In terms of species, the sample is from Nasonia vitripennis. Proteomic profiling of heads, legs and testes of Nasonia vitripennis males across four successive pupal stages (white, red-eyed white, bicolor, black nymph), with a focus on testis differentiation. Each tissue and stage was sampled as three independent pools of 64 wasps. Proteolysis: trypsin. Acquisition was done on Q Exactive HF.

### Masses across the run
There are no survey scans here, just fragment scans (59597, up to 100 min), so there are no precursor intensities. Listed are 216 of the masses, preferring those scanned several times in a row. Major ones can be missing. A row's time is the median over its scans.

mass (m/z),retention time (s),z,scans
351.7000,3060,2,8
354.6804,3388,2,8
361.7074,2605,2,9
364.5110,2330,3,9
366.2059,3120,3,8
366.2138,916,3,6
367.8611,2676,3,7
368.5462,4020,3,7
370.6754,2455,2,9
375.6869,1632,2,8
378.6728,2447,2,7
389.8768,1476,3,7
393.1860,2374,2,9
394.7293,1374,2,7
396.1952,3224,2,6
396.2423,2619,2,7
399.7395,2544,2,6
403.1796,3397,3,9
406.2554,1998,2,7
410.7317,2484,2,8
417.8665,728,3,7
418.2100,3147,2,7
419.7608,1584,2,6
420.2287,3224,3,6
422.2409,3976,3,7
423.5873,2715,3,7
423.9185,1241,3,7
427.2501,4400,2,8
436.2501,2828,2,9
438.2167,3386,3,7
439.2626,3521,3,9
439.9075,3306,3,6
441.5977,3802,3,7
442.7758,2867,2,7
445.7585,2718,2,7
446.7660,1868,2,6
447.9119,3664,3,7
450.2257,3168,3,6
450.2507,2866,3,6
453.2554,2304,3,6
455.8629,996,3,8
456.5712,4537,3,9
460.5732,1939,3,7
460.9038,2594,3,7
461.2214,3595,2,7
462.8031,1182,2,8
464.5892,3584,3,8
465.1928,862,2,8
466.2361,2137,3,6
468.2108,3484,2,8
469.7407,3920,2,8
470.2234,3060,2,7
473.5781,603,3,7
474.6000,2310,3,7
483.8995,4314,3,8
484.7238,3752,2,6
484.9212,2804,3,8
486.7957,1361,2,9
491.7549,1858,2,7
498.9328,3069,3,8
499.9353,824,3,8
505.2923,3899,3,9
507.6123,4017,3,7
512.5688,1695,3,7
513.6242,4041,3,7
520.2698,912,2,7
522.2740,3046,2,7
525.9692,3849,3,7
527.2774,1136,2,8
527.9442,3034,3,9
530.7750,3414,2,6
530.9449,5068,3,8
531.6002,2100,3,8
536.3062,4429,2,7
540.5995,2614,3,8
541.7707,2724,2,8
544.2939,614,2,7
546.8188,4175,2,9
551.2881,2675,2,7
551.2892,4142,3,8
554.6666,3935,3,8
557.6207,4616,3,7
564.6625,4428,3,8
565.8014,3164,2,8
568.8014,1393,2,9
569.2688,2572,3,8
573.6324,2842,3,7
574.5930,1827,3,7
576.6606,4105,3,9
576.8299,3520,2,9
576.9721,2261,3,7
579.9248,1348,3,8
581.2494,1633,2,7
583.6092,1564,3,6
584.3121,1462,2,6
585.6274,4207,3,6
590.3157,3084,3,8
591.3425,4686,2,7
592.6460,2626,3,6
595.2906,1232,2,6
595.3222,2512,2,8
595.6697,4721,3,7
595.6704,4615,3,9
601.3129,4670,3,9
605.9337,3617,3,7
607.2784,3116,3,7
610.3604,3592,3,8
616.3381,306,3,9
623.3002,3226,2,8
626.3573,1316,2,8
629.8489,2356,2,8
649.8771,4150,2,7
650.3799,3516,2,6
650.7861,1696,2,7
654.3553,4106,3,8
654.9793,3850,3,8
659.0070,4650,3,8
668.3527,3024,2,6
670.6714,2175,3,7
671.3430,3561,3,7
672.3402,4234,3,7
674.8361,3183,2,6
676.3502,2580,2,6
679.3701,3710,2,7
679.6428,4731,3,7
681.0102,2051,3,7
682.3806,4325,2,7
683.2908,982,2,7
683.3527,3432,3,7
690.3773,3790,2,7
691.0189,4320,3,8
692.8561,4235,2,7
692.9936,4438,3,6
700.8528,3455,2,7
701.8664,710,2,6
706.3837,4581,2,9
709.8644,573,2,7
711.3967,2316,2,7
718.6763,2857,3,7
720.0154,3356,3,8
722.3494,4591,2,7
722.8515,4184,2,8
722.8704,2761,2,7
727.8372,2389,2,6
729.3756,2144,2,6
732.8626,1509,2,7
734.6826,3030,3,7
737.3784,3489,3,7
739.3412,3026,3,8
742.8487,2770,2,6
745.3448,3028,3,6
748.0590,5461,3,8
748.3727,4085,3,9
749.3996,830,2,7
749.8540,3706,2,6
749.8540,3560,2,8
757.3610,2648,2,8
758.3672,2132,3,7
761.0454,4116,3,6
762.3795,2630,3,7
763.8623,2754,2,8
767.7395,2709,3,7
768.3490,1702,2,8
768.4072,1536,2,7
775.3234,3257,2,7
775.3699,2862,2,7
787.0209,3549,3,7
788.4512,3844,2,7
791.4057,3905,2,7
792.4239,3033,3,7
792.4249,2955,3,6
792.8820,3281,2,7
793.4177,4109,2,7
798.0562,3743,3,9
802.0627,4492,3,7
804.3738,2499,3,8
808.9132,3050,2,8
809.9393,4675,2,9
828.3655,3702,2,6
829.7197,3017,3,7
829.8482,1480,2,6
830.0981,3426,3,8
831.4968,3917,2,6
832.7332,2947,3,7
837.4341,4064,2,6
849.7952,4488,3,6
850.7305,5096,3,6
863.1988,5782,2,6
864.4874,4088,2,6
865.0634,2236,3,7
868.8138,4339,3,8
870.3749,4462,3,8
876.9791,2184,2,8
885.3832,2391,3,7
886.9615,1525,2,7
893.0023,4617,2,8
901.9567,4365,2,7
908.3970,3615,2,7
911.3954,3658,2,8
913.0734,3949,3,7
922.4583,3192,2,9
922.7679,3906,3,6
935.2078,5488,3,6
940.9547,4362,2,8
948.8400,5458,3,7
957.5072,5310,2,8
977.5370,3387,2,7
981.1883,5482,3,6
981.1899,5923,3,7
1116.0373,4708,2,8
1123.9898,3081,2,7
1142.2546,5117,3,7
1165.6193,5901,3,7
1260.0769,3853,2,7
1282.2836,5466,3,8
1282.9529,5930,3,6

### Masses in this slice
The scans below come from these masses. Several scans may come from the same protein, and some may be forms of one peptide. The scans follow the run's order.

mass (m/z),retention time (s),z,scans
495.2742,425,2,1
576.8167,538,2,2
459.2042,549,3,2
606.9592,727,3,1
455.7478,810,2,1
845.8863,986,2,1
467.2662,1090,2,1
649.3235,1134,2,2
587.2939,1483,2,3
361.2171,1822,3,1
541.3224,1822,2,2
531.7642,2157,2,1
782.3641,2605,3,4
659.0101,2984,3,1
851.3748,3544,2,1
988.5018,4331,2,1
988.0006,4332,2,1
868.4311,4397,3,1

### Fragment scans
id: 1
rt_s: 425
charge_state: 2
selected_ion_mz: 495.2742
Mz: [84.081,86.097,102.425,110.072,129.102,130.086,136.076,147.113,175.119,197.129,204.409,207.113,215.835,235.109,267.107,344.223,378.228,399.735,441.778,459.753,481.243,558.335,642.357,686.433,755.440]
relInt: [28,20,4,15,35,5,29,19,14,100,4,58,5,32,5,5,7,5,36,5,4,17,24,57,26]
Identified fragments: y1 147.113, y5 642.357, y6 755.440, y6++ 378.228, y7++ 459.753, b2 235.109, y1-H2O 129.102, y1-NH3 130.086, a2 207.113, int HE 267.107, int LTHE 481.243, imm. K-NH3 84.081, imm. L/I 86.097, imm. H 110.072, imm. Y 136.076
Sequence: AYLTHEKK
Estimated confidence: secure
Protein: RRM domain-containing protein (A0A7M7G434)

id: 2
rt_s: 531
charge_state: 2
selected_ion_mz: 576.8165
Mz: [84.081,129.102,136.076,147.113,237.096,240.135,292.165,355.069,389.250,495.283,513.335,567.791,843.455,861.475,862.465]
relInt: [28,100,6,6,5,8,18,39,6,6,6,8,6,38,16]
Identified fragments: y1 147.113, y3 389.250, y7 861.475, y8++ 495.283, b2 292.165, y1-H2O 129.102, y7-H2O 843.455, imm. K-NH3 84.081, imm. Y 136.076
Sequence: YKTELEKNK
Estimated confidence: secure
Protein: RRM domain-containing protein (A0A7M7G434)

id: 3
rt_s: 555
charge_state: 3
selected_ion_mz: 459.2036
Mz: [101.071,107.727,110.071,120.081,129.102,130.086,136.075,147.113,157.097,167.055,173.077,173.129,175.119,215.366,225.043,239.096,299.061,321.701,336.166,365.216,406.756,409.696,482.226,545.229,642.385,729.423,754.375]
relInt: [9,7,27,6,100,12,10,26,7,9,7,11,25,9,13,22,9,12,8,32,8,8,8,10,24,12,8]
Identified fragments: no ion series assigned
Sequence: unassigned

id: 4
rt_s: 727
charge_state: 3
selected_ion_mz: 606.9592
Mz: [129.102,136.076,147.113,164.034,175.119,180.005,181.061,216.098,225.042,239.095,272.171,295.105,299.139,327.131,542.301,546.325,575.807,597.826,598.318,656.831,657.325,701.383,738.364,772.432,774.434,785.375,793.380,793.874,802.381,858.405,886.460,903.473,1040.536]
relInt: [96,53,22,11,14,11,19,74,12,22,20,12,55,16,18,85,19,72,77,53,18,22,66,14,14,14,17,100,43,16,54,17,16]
Identified fragments: y1 147.113, y5 546.325, y7 774.434, y8 903.473, y9 1040.536, y12++ 656.831, y13++ 738.364, y14++ 802.381, b2 216.098, y1-H2O 129.102, y8-NH3 886.460, y14-H2O++ 793.380, y14-NH3++ 793.874, b3-NH3 327.131, imm. Y 136.076
Sequence: SQQYSNAHEEVPSSKK
Estimated confidence: secure
Protein: RRM domain-containing protein (A0A7M7G434)

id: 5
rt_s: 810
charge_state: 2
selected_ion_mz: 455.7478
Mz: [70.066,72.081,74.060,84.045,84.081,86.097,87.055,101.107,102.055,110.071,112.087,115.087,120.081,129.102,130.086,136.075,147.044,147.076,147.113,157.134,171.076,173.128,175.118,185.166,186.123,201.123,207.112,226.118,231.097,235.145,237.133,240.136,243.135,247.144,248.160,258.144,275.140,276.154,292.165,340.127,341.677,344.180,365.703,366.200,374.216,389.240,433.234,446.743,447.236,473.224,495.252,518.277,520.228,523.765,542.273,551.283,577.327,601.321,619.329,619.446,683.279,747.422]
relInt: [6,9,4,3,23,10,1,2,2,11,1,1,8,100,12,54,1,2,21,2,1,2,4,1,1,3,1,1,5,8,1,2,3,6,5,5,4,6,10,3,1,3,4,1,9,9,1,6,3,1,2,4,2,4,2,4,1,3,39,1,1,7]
Against scan 2, this peptide measures about 242.14 Da lighter. The peaks in common include that scan's b2 and y1. Shifted by that mass, divided by the ion's charge: that scan's y7 to 619.329 (y5 here), y8++ to 374.216 (y6++ here).
Identified fragments: y1 147.113, y2 276.154, y3 389.240, y4 518.277, y5 619.329, y6 747.422, y6++ 374.216, b2 292.165, y1-H2O 129.102, y1-NH3 130.086, y2-H2O 258.144, y5-H2O 601.321, y6-NH3++ 365.703, b2-NH3 275.140, precursor-H2O++ 446.743, precursor-NH3++ 447.236, int TE 231.097, int EL 243.135, int TEL 344.180, int TELE 473.224, imm. T 74.060, imm. E-H2O 84.045, imm. K-NH3 84.081, imm. L/I 86.097, imm. K 101.107, imm. E 102.055, imm. Y 136.075
Sequence: YKTELEK
Estimated confidence: secure
Protein: RRM domain-containing protein (A0A7M7G434)

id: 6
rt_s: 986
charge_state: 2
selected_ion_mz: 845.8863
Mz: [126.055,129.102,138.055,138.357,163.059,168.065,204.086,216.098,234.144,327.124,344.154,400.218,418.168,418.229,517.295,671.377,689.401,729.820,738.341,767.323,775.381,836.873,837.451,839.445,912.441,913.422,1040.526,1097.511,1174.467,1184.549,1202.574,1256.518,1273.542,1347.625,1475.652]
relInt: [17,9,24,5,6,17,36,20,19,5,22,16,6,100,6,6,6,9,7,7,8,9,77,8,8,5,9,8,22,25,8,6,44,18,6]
Relative to scan 4, this peptide measures about 128.10 Da lighter. The peaks in common include scan 4's b2. Moved by the same mass, divided by the ion's charge: scan 4's y5 to 418.229 (y4 here), y8 to 775.381 (y7 here), y9 to 912.441 (y8 here), y14++ to 738.341 (y13++ here).
Identified fragments: y2 234.144, y4 418.229, y5 517.295, y7 775.381, y8 912.441, y10 1097.511, y11 1184.549, y12 1347.625, y13 1475.652, y13++ 738.341, b2 216.098, b3 344.154, b10 1174.467, b11 1273.542, y1-H2O 129.102, y4-H2O 400.218, y13-NH3++ 729.820, b3-NH3 327.124, b11-NH3 1256.518, precursor-H2O++ 836.873
Sequence: SQQYSNAHEEVPSSK
Estimated confidence: secure
Protein: RRM domain-containing protein (A0A7M7G434)

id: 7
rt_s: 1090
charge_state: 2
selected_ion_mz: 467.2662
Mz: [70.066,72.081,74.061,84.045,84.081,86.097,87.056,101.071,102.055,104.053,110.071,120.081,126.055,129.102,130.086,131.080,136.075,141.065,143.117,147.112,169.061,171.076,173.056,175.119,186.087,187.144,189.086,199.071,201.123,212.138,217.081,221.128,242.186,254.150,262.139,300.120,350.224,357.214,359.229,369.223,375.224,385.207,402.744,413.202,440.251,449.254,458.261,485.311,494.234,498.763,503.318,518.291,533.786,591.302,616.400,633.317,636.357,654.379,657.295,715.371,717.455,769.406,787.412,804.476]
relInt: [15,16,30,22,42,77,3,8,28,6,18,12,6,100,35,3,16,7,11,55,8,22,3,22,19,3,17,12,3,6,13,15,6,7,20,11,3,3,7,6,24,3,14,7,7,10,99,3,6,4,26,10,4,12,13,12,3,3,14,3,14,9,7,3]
Identified fragments: y1 147.112, y2 262.139, y3 375.224, y4 503.318, y5 616.400, y6 717.455, y6++ 359.229, y7 804.476, y7++ 402.744, b2 217.081, b7 787.412, y1-H2O 129.102, y1-NH3 130.086, y3-H2O 357.214, y4-H2O 485.311, y6-H2O++ 350.224, b2-H2O 199.071, b3-H2O 300.120, b4-H2O 413.202, b6-H2O 654.379, b7-H2O 769.406, b7-H2O++ 385.207, a1 102.055, a2 189.086, precursor-H2O++ 458.261, int LK 242.186, imm. T 74.061, imm. E-H2O 84.045, imm. K-NH3 84.081, imm. L/I 86.097
Sequence: ESTLKLDK
Estimated confidence: secure
Protein: RRM domain-containing protein (A0A7M7G434)

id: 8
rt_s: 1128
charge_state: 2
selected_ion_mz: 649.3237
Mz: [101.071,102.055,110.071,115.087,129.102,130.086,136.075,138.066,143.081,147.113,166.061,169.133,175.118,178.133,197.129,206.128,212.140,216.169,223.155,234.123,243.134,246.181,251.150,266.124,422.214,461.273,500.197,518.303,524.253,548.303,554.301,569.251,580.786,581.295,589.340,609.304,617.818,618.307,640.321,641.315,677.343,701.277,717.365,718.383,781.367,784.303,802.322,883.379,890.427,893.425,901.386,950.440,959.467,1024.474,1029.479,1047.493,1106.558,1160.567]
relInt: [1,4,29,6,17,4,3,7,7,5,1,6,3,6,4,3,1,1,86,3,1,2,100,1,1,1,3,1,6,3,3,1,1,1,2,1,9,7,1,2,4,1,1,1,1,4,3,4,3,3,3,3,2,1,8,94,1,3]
Identified fragments: y1 147.113, y2 246.181, y4 461.273, y5 548.303, y6 677.343, y8 893.425, y9 950.440, y10 1047.493, y10++ 524.253, y11 1160.567, y11++ 580.786, b2 251.150, y1-H2O 129.102, y1-NH3 130.086, y10-H2O 1029.479, a2 223.155, precursor-H2O++ 640.321, int PGTDE 500.197, imm. E 102.055, imm. H 110.071
Sequence: HLPGTDESNTVK
Estimated confidence: secure
Protein: RRM domain-containing protein (A0A7M7G434)

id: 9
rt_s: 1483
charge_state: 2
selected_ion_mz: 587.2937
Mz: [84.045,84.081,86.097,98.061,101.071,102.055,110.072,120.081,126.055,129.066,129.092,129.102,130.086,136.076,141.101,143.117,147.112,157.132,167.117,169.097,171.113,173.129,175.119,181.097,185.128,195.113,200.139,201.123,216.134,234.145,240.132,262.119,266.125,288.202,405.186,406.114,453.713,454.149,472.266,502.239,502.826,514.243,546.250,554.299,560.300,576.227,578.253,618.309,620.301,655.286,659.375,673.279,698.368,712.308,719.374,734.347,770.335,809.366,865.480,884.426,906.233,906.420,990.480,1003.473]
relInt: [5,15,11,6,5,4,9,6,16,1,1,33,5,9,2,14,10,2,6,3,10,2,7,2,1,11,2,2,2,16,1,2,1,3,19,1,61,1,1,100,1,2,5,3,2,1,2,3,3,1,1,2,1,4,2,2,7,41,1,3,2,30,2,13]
Identified fragments: y1 147.112, y2 234.145, y5 655.286, y6 712.308, y7 809.366, y7++ 405.186, y8 906.420, y8++ 453.713, y9 1003.473, y9++ 502.239, b2 171.113, y1-H2O 129.102, y1-NH3 130.086, y2-H2O 216.134, a2 143.117, int AP-CO 141.101, int PP-CO 167.117, int AP 169.097, int PP 195.113, int PGYEE 576.227, int PPGYEE 673.279, imm. E-H2O 84.045, imm. K-NH3 84.081, imm. E 102.055, imm. Y 136.076
Sequence: VAPPPGYEESK
Estimated confidence: secure
Protein: RRM domain-containing protein (A0A7M7G434)

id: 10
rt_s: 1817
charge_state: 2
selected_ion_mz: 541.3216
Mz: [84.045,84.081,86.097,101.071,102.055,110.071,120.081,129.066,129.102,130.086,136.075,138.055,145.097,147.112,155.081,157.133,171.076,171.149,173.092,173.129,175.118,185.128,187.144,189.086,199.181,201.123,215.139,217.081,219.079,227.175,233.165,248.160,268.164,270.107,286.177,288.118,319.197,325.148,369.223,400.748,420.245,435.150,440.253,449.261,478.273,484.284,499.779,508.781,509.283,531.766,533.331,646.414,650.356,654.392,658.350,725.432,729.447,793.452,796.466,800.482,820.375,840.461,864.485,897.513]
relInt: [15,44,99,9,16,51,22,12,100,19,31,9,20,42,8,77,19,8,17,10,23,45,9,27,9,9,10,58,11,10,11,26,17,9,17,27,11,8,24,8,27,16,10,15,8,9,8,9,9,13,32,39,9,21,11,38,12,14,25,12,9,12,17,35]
Identified fragments: y1 147.112, y2 248.160, y4 484.284, y6 654.392, y7 725.432, y8 796.466, y9 897.513, y9++ 449.261, b2 185.128, b3 286.177, y1-H2O 129.102, y1-NH3 130.086, y9-H2O++ 440.253, b3-H2O 268.164, a2 157.133, imm. K-NH3 84.081, imm. L/I 86.097, imm. H 110.071
Sequence: ALTAAGLHVTK
Estimated confidence: secure
Protein: RRM domain-containing protein (A0A7M7G434)
Likely interfering peptide: TDAM[Oxidation]IITATK [z=2] - b2 217.081, b3 288.118, y3 319.197, y4 420.245, b4 435.150, y5 533.331, y6 646.414, y7 793.452, y8 864.485

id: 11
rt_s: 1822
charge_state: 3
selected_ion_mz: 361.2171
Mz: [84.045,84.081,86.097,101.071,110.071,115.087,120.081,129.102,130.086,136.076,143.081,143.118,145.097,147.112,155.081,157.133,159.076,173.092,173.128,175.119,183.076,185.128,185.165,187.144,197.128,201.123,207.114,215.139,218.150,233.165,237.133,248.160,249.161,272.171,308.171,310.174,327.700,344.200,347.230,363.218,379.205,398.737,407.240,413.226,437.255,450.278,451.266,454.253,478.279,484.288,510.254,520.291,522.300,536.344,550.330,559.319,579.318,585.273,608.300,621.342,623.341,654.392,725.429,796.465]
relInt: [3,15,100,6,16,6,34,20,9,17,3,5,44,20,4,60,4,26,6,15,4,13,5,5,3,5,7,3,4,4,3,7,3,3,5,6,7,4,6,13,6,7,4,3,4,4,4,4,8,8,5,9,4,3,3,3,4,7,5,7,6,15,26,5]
Same neutral mass as scan 10, at another charge and at about the same time. The peaks in common include that scan's b2, y1, y2, y4, y6, y7 and y8.
Identified fragments: y1 147.112, y2 248.160, y3 347.230, y4 484.288, y6 654.392, y6++ 327.700, y7 725.429, y7++ 363.218, y8 796.465, y8++ 398.737, b2 185.128, y1-H2O 129.102, y1-NH3 130.086, a2 157.133, int AA-CO 115.087, int AA 143.081, int TA-CO 145.097, int TA-H2O 155.081, int TA 173.092, int VT-CO 173.128, int LT-CO 187.144, int LT-H2O 197.128, int VT 201.123, int LT 215.139, int HV 237.133, int GLH 308.171, int AGLH 379.205, int GLHV 407.240, int LHVT 451.266, imm. K-NH3 84.081, imm. L/I 86.097, imm. H 110.071
Sequence: ALTAAGLHVTK
Estimated confidence: secure
Protein: RRM domain-containing protein (A0A7M7G434)

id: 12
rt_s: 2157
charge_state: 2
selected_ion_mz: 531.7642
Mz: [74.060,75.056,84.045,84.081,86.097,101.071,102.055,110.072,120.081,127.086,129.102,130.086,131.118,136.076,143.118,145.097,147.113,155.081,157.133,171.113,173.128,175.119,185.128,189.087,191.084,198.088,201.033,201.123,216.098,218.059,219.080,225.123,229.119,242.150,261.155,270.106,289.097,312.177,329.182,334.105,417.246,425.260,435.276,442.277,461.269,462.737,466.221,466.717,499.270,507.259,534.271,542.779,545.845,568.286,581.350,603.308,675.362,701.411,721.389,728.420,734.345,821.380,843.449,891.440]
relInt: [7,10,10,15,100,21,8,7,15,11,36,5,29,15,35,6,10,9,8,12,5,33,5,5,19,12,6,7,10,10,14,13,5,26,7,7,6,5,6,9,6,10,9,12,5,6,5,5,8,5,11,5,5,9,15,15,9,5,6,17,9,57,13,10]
Identified fragments: y1 175.119, y3 417.246, y5 603.308, y6 734.345, y7 821.380, b2 242.150, b3 329.182, y8-H2O++ 466.221, b2-NH3 225.123, imm. E-H2O 84.045, imm. L/I 86.097, imm. Q 101.071, imm. E 102.055
Sequence: LQSMGELER
Estimated confidence: secure
Protein: RRM domain-containing protein (A0A7M7G434)

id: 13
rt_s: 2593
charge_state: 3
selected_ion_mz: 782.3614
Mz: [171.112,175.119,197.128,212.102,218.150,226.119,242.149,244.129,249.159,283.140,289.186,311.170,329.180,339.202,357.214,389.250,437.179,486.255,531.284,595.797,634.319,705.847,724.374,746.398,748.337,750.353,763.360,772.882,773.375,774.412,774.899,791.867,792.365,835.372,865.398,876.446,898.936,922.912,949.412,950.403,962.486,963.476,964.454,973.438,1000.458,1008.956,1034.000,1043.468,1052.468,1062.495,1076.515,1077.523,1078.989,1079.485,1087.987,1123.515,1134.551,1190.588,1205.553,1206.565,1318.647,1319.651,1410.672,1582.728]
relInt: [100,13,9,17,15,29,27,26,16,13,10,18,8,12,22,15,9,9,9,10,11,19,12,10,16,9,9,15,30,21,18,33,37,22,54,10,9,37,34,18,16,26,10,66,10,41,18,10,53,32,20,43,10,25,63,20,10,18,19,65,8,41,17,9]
Identified fragments: no ion series assigned
Sequence: no reliable match

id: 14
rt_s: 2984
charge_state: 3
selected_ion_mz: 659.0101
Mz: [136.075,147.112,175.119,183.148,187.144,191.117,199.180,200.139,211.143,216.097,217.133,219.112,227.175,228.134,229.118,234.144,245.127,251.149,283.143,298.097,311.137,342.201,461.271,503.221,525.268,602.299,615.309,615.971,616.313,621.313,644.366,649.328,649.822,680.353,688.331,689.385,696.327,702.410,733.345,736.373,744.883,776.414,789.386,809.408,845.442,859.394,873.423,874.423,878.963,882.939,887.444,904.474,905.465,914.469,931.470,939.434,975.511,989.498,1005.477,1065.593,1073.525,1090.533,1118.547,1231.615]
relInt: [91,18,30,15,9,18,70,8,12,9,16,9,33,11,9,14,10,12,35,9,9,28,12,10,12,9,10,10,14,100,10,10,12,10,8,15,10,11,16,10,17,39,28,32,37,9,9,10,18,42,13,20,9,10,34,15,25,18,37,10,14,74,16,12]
Identified fragments: y1 175.119, y6 789.386, y8 989.498, y9 1118.547, y10 1231.615, y10++ 616.313, y11++ 680.353, y12++ 744.883, y13++ 809.408, y14++ 882.939, y15++ 931.470, y15+++ 621.313, b2 211.143, y12-NH3++ 736.373, y14-NH3++ 874.423, b11-H2O++ 649.328, b11-NH3++ 649.822, a2 183.148
Sequence: IPFEEKIESIENKNER
Estimated confidence: secure
Protein: RRM domain-containing protein (A0A7M7G434)

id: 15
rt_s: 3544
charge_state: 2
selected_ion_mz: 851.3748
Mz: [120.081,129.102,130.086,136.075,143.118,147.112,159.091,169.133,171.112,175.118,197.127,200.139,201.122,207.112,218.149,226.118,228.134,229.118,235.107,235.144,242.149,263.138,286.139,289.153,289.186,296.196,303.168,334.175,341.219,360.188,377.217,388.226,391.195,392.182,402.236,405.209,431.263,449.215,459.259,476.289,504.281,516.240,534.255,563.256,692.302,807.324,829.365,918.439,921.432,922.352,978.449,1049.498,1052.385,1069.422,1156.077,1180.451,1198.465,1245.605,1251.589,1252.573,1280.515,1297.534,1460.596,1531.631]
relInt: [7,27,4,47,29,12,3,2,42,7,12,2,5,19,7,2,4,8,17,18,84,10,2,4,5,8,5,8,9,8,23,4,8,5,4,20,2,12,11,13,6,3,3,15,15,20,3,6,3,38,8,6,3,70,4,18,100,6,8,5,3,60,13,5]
Identified fragments: y1 147.112, y2 218.149, y3 289.186, y4 449.215, y5 563.256, y6 692.302, y7 807.324, y8 922.352, y9 1069.422, y10 1198.465, y11 1297.534, y12 1460.596, y13 1531.631, b2 171.112, b3 242.149, b4 405.209, b5 504.281, y1-H2O 129.102, y1-NH3 130.086, y2-H2O 200.139, y2-NH3 201.122, y9-NH3 1052.385, y10-H2O 1180.451, y11-NH3 1280.515, a2 143.118, a4 377.217, int AY-CO 207.112, int VE 229.118, int AY 235.107, int YV-CO 235.144, int YV 263.138, int AYV 334.175, int YVE 392.182, imm. F 120.081, imm. Y 136.075
Sequence: GLAYVEFDDENC[Carbamidomethyl]AAK
Estimated confidence: secure
Protein: RRM domain-containing protein (A0A7M7G434)

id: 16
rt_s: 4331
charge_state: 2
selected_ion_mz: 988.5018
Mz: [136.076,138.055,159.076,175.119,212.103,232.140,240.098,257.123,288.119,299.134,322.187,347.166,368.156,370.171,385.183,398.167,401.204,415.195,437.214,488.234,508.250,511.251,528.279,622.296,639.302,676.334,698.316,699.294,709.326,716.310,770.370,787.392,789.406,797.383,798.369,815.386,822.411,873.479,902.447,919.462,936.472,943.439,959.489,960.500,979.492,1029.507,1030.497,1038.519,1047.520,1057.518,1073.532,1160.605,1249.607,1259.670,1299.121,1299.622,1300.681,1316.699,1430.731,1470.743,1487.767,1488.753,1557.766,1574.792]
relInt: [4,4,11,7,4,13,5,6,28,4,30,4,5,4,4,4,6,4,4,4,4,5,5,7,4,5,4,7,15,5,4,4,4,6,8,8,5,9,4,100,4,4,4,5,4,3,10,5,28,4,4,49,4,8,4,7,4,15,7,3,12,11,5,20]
Identified fragments: y1 175.119, y2 322.187, y3 437.214, y4 508.250, y5 622.296, y6 709.326, y7 822.411, y8 919.462, y9 1047.520, y10 1160.605, y11 1259.670, y12 1316.699, y13 1430.731, y14 1487.767, y15 1574.792, b2 159.076, b3 288.119, b4 401.204, b5 488.234, b9 815.386, y9-H2O 1029.507, y9-NH3 1030.497, y14-NH3 1470.743, y15-NH3 1557.766, b8-H2O 698.316, b8-NH3 699.294, b9-H2O 797.383, b9-NH3 798.369, b11-H2O 1038.519, a9 787.392, precursor-NH3++ 979.492
Sequence: SAEISGNGVLQPLSNADFR isolated at M+1
Estimated confidence: secure
Protein: RRM domain-containing protein (A0A7M7G434)

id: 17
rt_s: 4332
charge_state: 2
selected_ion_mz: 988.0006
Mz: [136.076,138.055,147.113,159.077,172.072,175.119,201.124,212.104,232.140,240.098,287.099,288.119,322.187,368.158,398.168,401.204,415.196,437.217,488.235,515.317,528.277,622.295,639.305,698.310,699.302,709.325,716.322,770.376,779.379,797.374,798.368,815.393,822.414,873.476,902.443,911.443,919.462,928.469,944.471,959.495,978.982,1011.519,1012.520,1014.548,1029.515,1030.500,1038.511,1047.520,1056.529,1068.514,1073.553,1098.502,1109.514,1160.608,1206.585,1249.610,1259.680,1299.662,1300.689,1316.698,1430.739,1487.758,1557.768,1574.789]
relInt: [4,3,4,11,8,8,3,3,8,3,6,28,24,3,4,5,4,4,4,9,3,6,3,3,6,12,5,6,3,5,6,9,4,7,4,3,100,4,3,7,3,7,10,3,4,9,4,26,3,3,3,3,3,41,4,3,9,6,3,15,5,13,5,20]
Identified fragments: y1 175.119, y2 322.187, y3 437.217, y5 622.295, y6 709.325, y7 822.414, y8 919.462, y9 1047.520, y10 1160.608, y11 1259.680, y12 1316.698, y13 1430.739, y14 1487.758, y15 1574.789, y18++ 944.471, b2 159.077, b3 288.119, b4 401.204, b5 488.235, b8 716.322, b9 815.393, b10 928.469, b11 1056.529, y8-NH3 902.443, y9-H2O 1029.515, y9-NH3 1030.500, y12-NH3 1299.662, y15-NH3 1557.768, y15-NH3++ 779.379, b8-H2O 698.310, b8-NH3 699.302, b9-H2O 797.374, b9-NH3 798.368, b10-NH3 911.443, b11-H2O 1038.511, precursor-H2O++ 978.982, int GN 172.072, int IS 201.124
Sequence: SAEISGNGVLQPLSNADFR
Estimated confidence: secure
Protein: RRM domain-containing protein (A0A7M7G434)

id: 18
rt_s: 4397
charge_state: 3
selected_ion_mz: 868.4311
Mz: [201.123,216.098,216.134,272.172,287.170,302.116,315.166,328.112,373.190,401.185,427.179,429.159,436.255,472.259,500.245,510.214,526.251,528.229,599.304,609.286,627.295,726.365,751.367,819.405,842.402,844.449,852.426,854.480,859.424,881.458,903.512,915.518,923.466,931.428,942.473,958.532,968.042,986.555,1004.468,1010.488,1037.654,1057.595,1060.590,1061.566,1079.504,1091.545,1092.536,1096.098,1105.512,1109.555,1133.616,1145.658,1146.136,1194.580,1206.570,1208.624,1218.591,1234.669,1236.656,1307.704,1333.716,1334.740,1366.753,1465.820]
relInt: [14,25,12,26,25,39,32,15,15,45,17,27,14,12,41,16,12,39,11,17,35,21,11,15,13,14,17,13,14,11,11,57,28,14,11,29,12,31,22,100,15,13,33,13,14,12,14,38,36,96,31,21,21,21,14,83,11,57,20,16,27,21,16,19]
Identified fragments: y8 958.532, y9 1057.595, b2 216.134, b7 842.402, b20-H2O++ 1091.545
Sequence: SKGFC[Carbamidomethyl]YVSLSSEEAVNEALKLDR isolated at M+1
Estimated confidence: uncertain
Protein: RRM domain-containing protein (A0A7M7G434), if the peptide is right

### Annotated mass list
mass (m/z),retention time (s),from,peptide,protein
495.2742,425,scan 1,AYLTHEKK,RRM domain-containing protein (A0A7M7G434)
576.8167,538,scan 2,YKTELEKNK,RRM domain-containing protein (A0A7M7G434)
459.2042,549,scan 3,unknown,-
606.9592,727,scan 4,SQQYSNAHEEVPSSKK,RRM domain-containing protein (A0A7M7G434)
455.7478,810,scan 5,YKTELEK,RRM domain-containing protein (A0A7M7G434)
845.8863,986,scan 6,SQQYSNAHEEVPSSK,RRM domain-containing protein (A0A7M7G434)
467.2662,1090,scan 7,ESTLKLDK,RRM domain-containing protein (A0A7M7G434)
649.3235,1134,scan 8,HLPGTDESNTVK,RRM domain-containing protein (A0A7M7G434)
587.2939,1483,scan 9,VAPPPGYEESK,RRM domain-containing protein (A0A7M7G434)
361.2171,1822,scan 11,ALTAAGLHVTK,RRM domain-containing protein (A0A7M7G434)
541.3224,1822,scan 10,ALTAAGLHVTK,RRM domain-containing protein (A0A7M7G434)
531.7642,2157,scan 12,LQSMGELER,RRM domain-containing protein (A0A7M7G434)
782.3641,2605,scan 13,unknown,-
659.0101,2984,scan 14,IPFEEKIESIENKNER,RRM domain-containing protein (A0A7M7G434)
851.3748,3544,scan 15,GLAYVEFDDENC[Carbamidomethyl]AAK,RRM domain-containing protein (A0A7M7G434)
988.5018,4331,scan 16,SAEISGNGVLQPLSNADFR isolated at M+1,RRM domain-containing protein (A0A7M7G434)
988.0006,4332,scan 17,SAEISGNGVLQPLSNADFR,RRM domain-containing protein (A0A7M7G434)
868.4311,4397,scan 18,SKGFC[Carbamidomethyl]YVSLSSEEAVNEALKLDR isolated at M+1 (uncertain),"RRM domain-containing protein (A0A7M7G434), if the peptide is right"

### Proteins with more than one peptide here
- Scans 1, 2, 4, 5, 6, 7, 8, 9, 10, 11, 12, 14, 15, 16 and 17: 13 peptides of RRM domain-containing protein (A0A7M7G434). These scans cover residues 96-104, 187-197, 285-300, 306-313, 569-584, 618-625, 640-650, 765-773, 813-827, 854-865 and 900-918 of its 924 residues. Scan 18 may belong here too.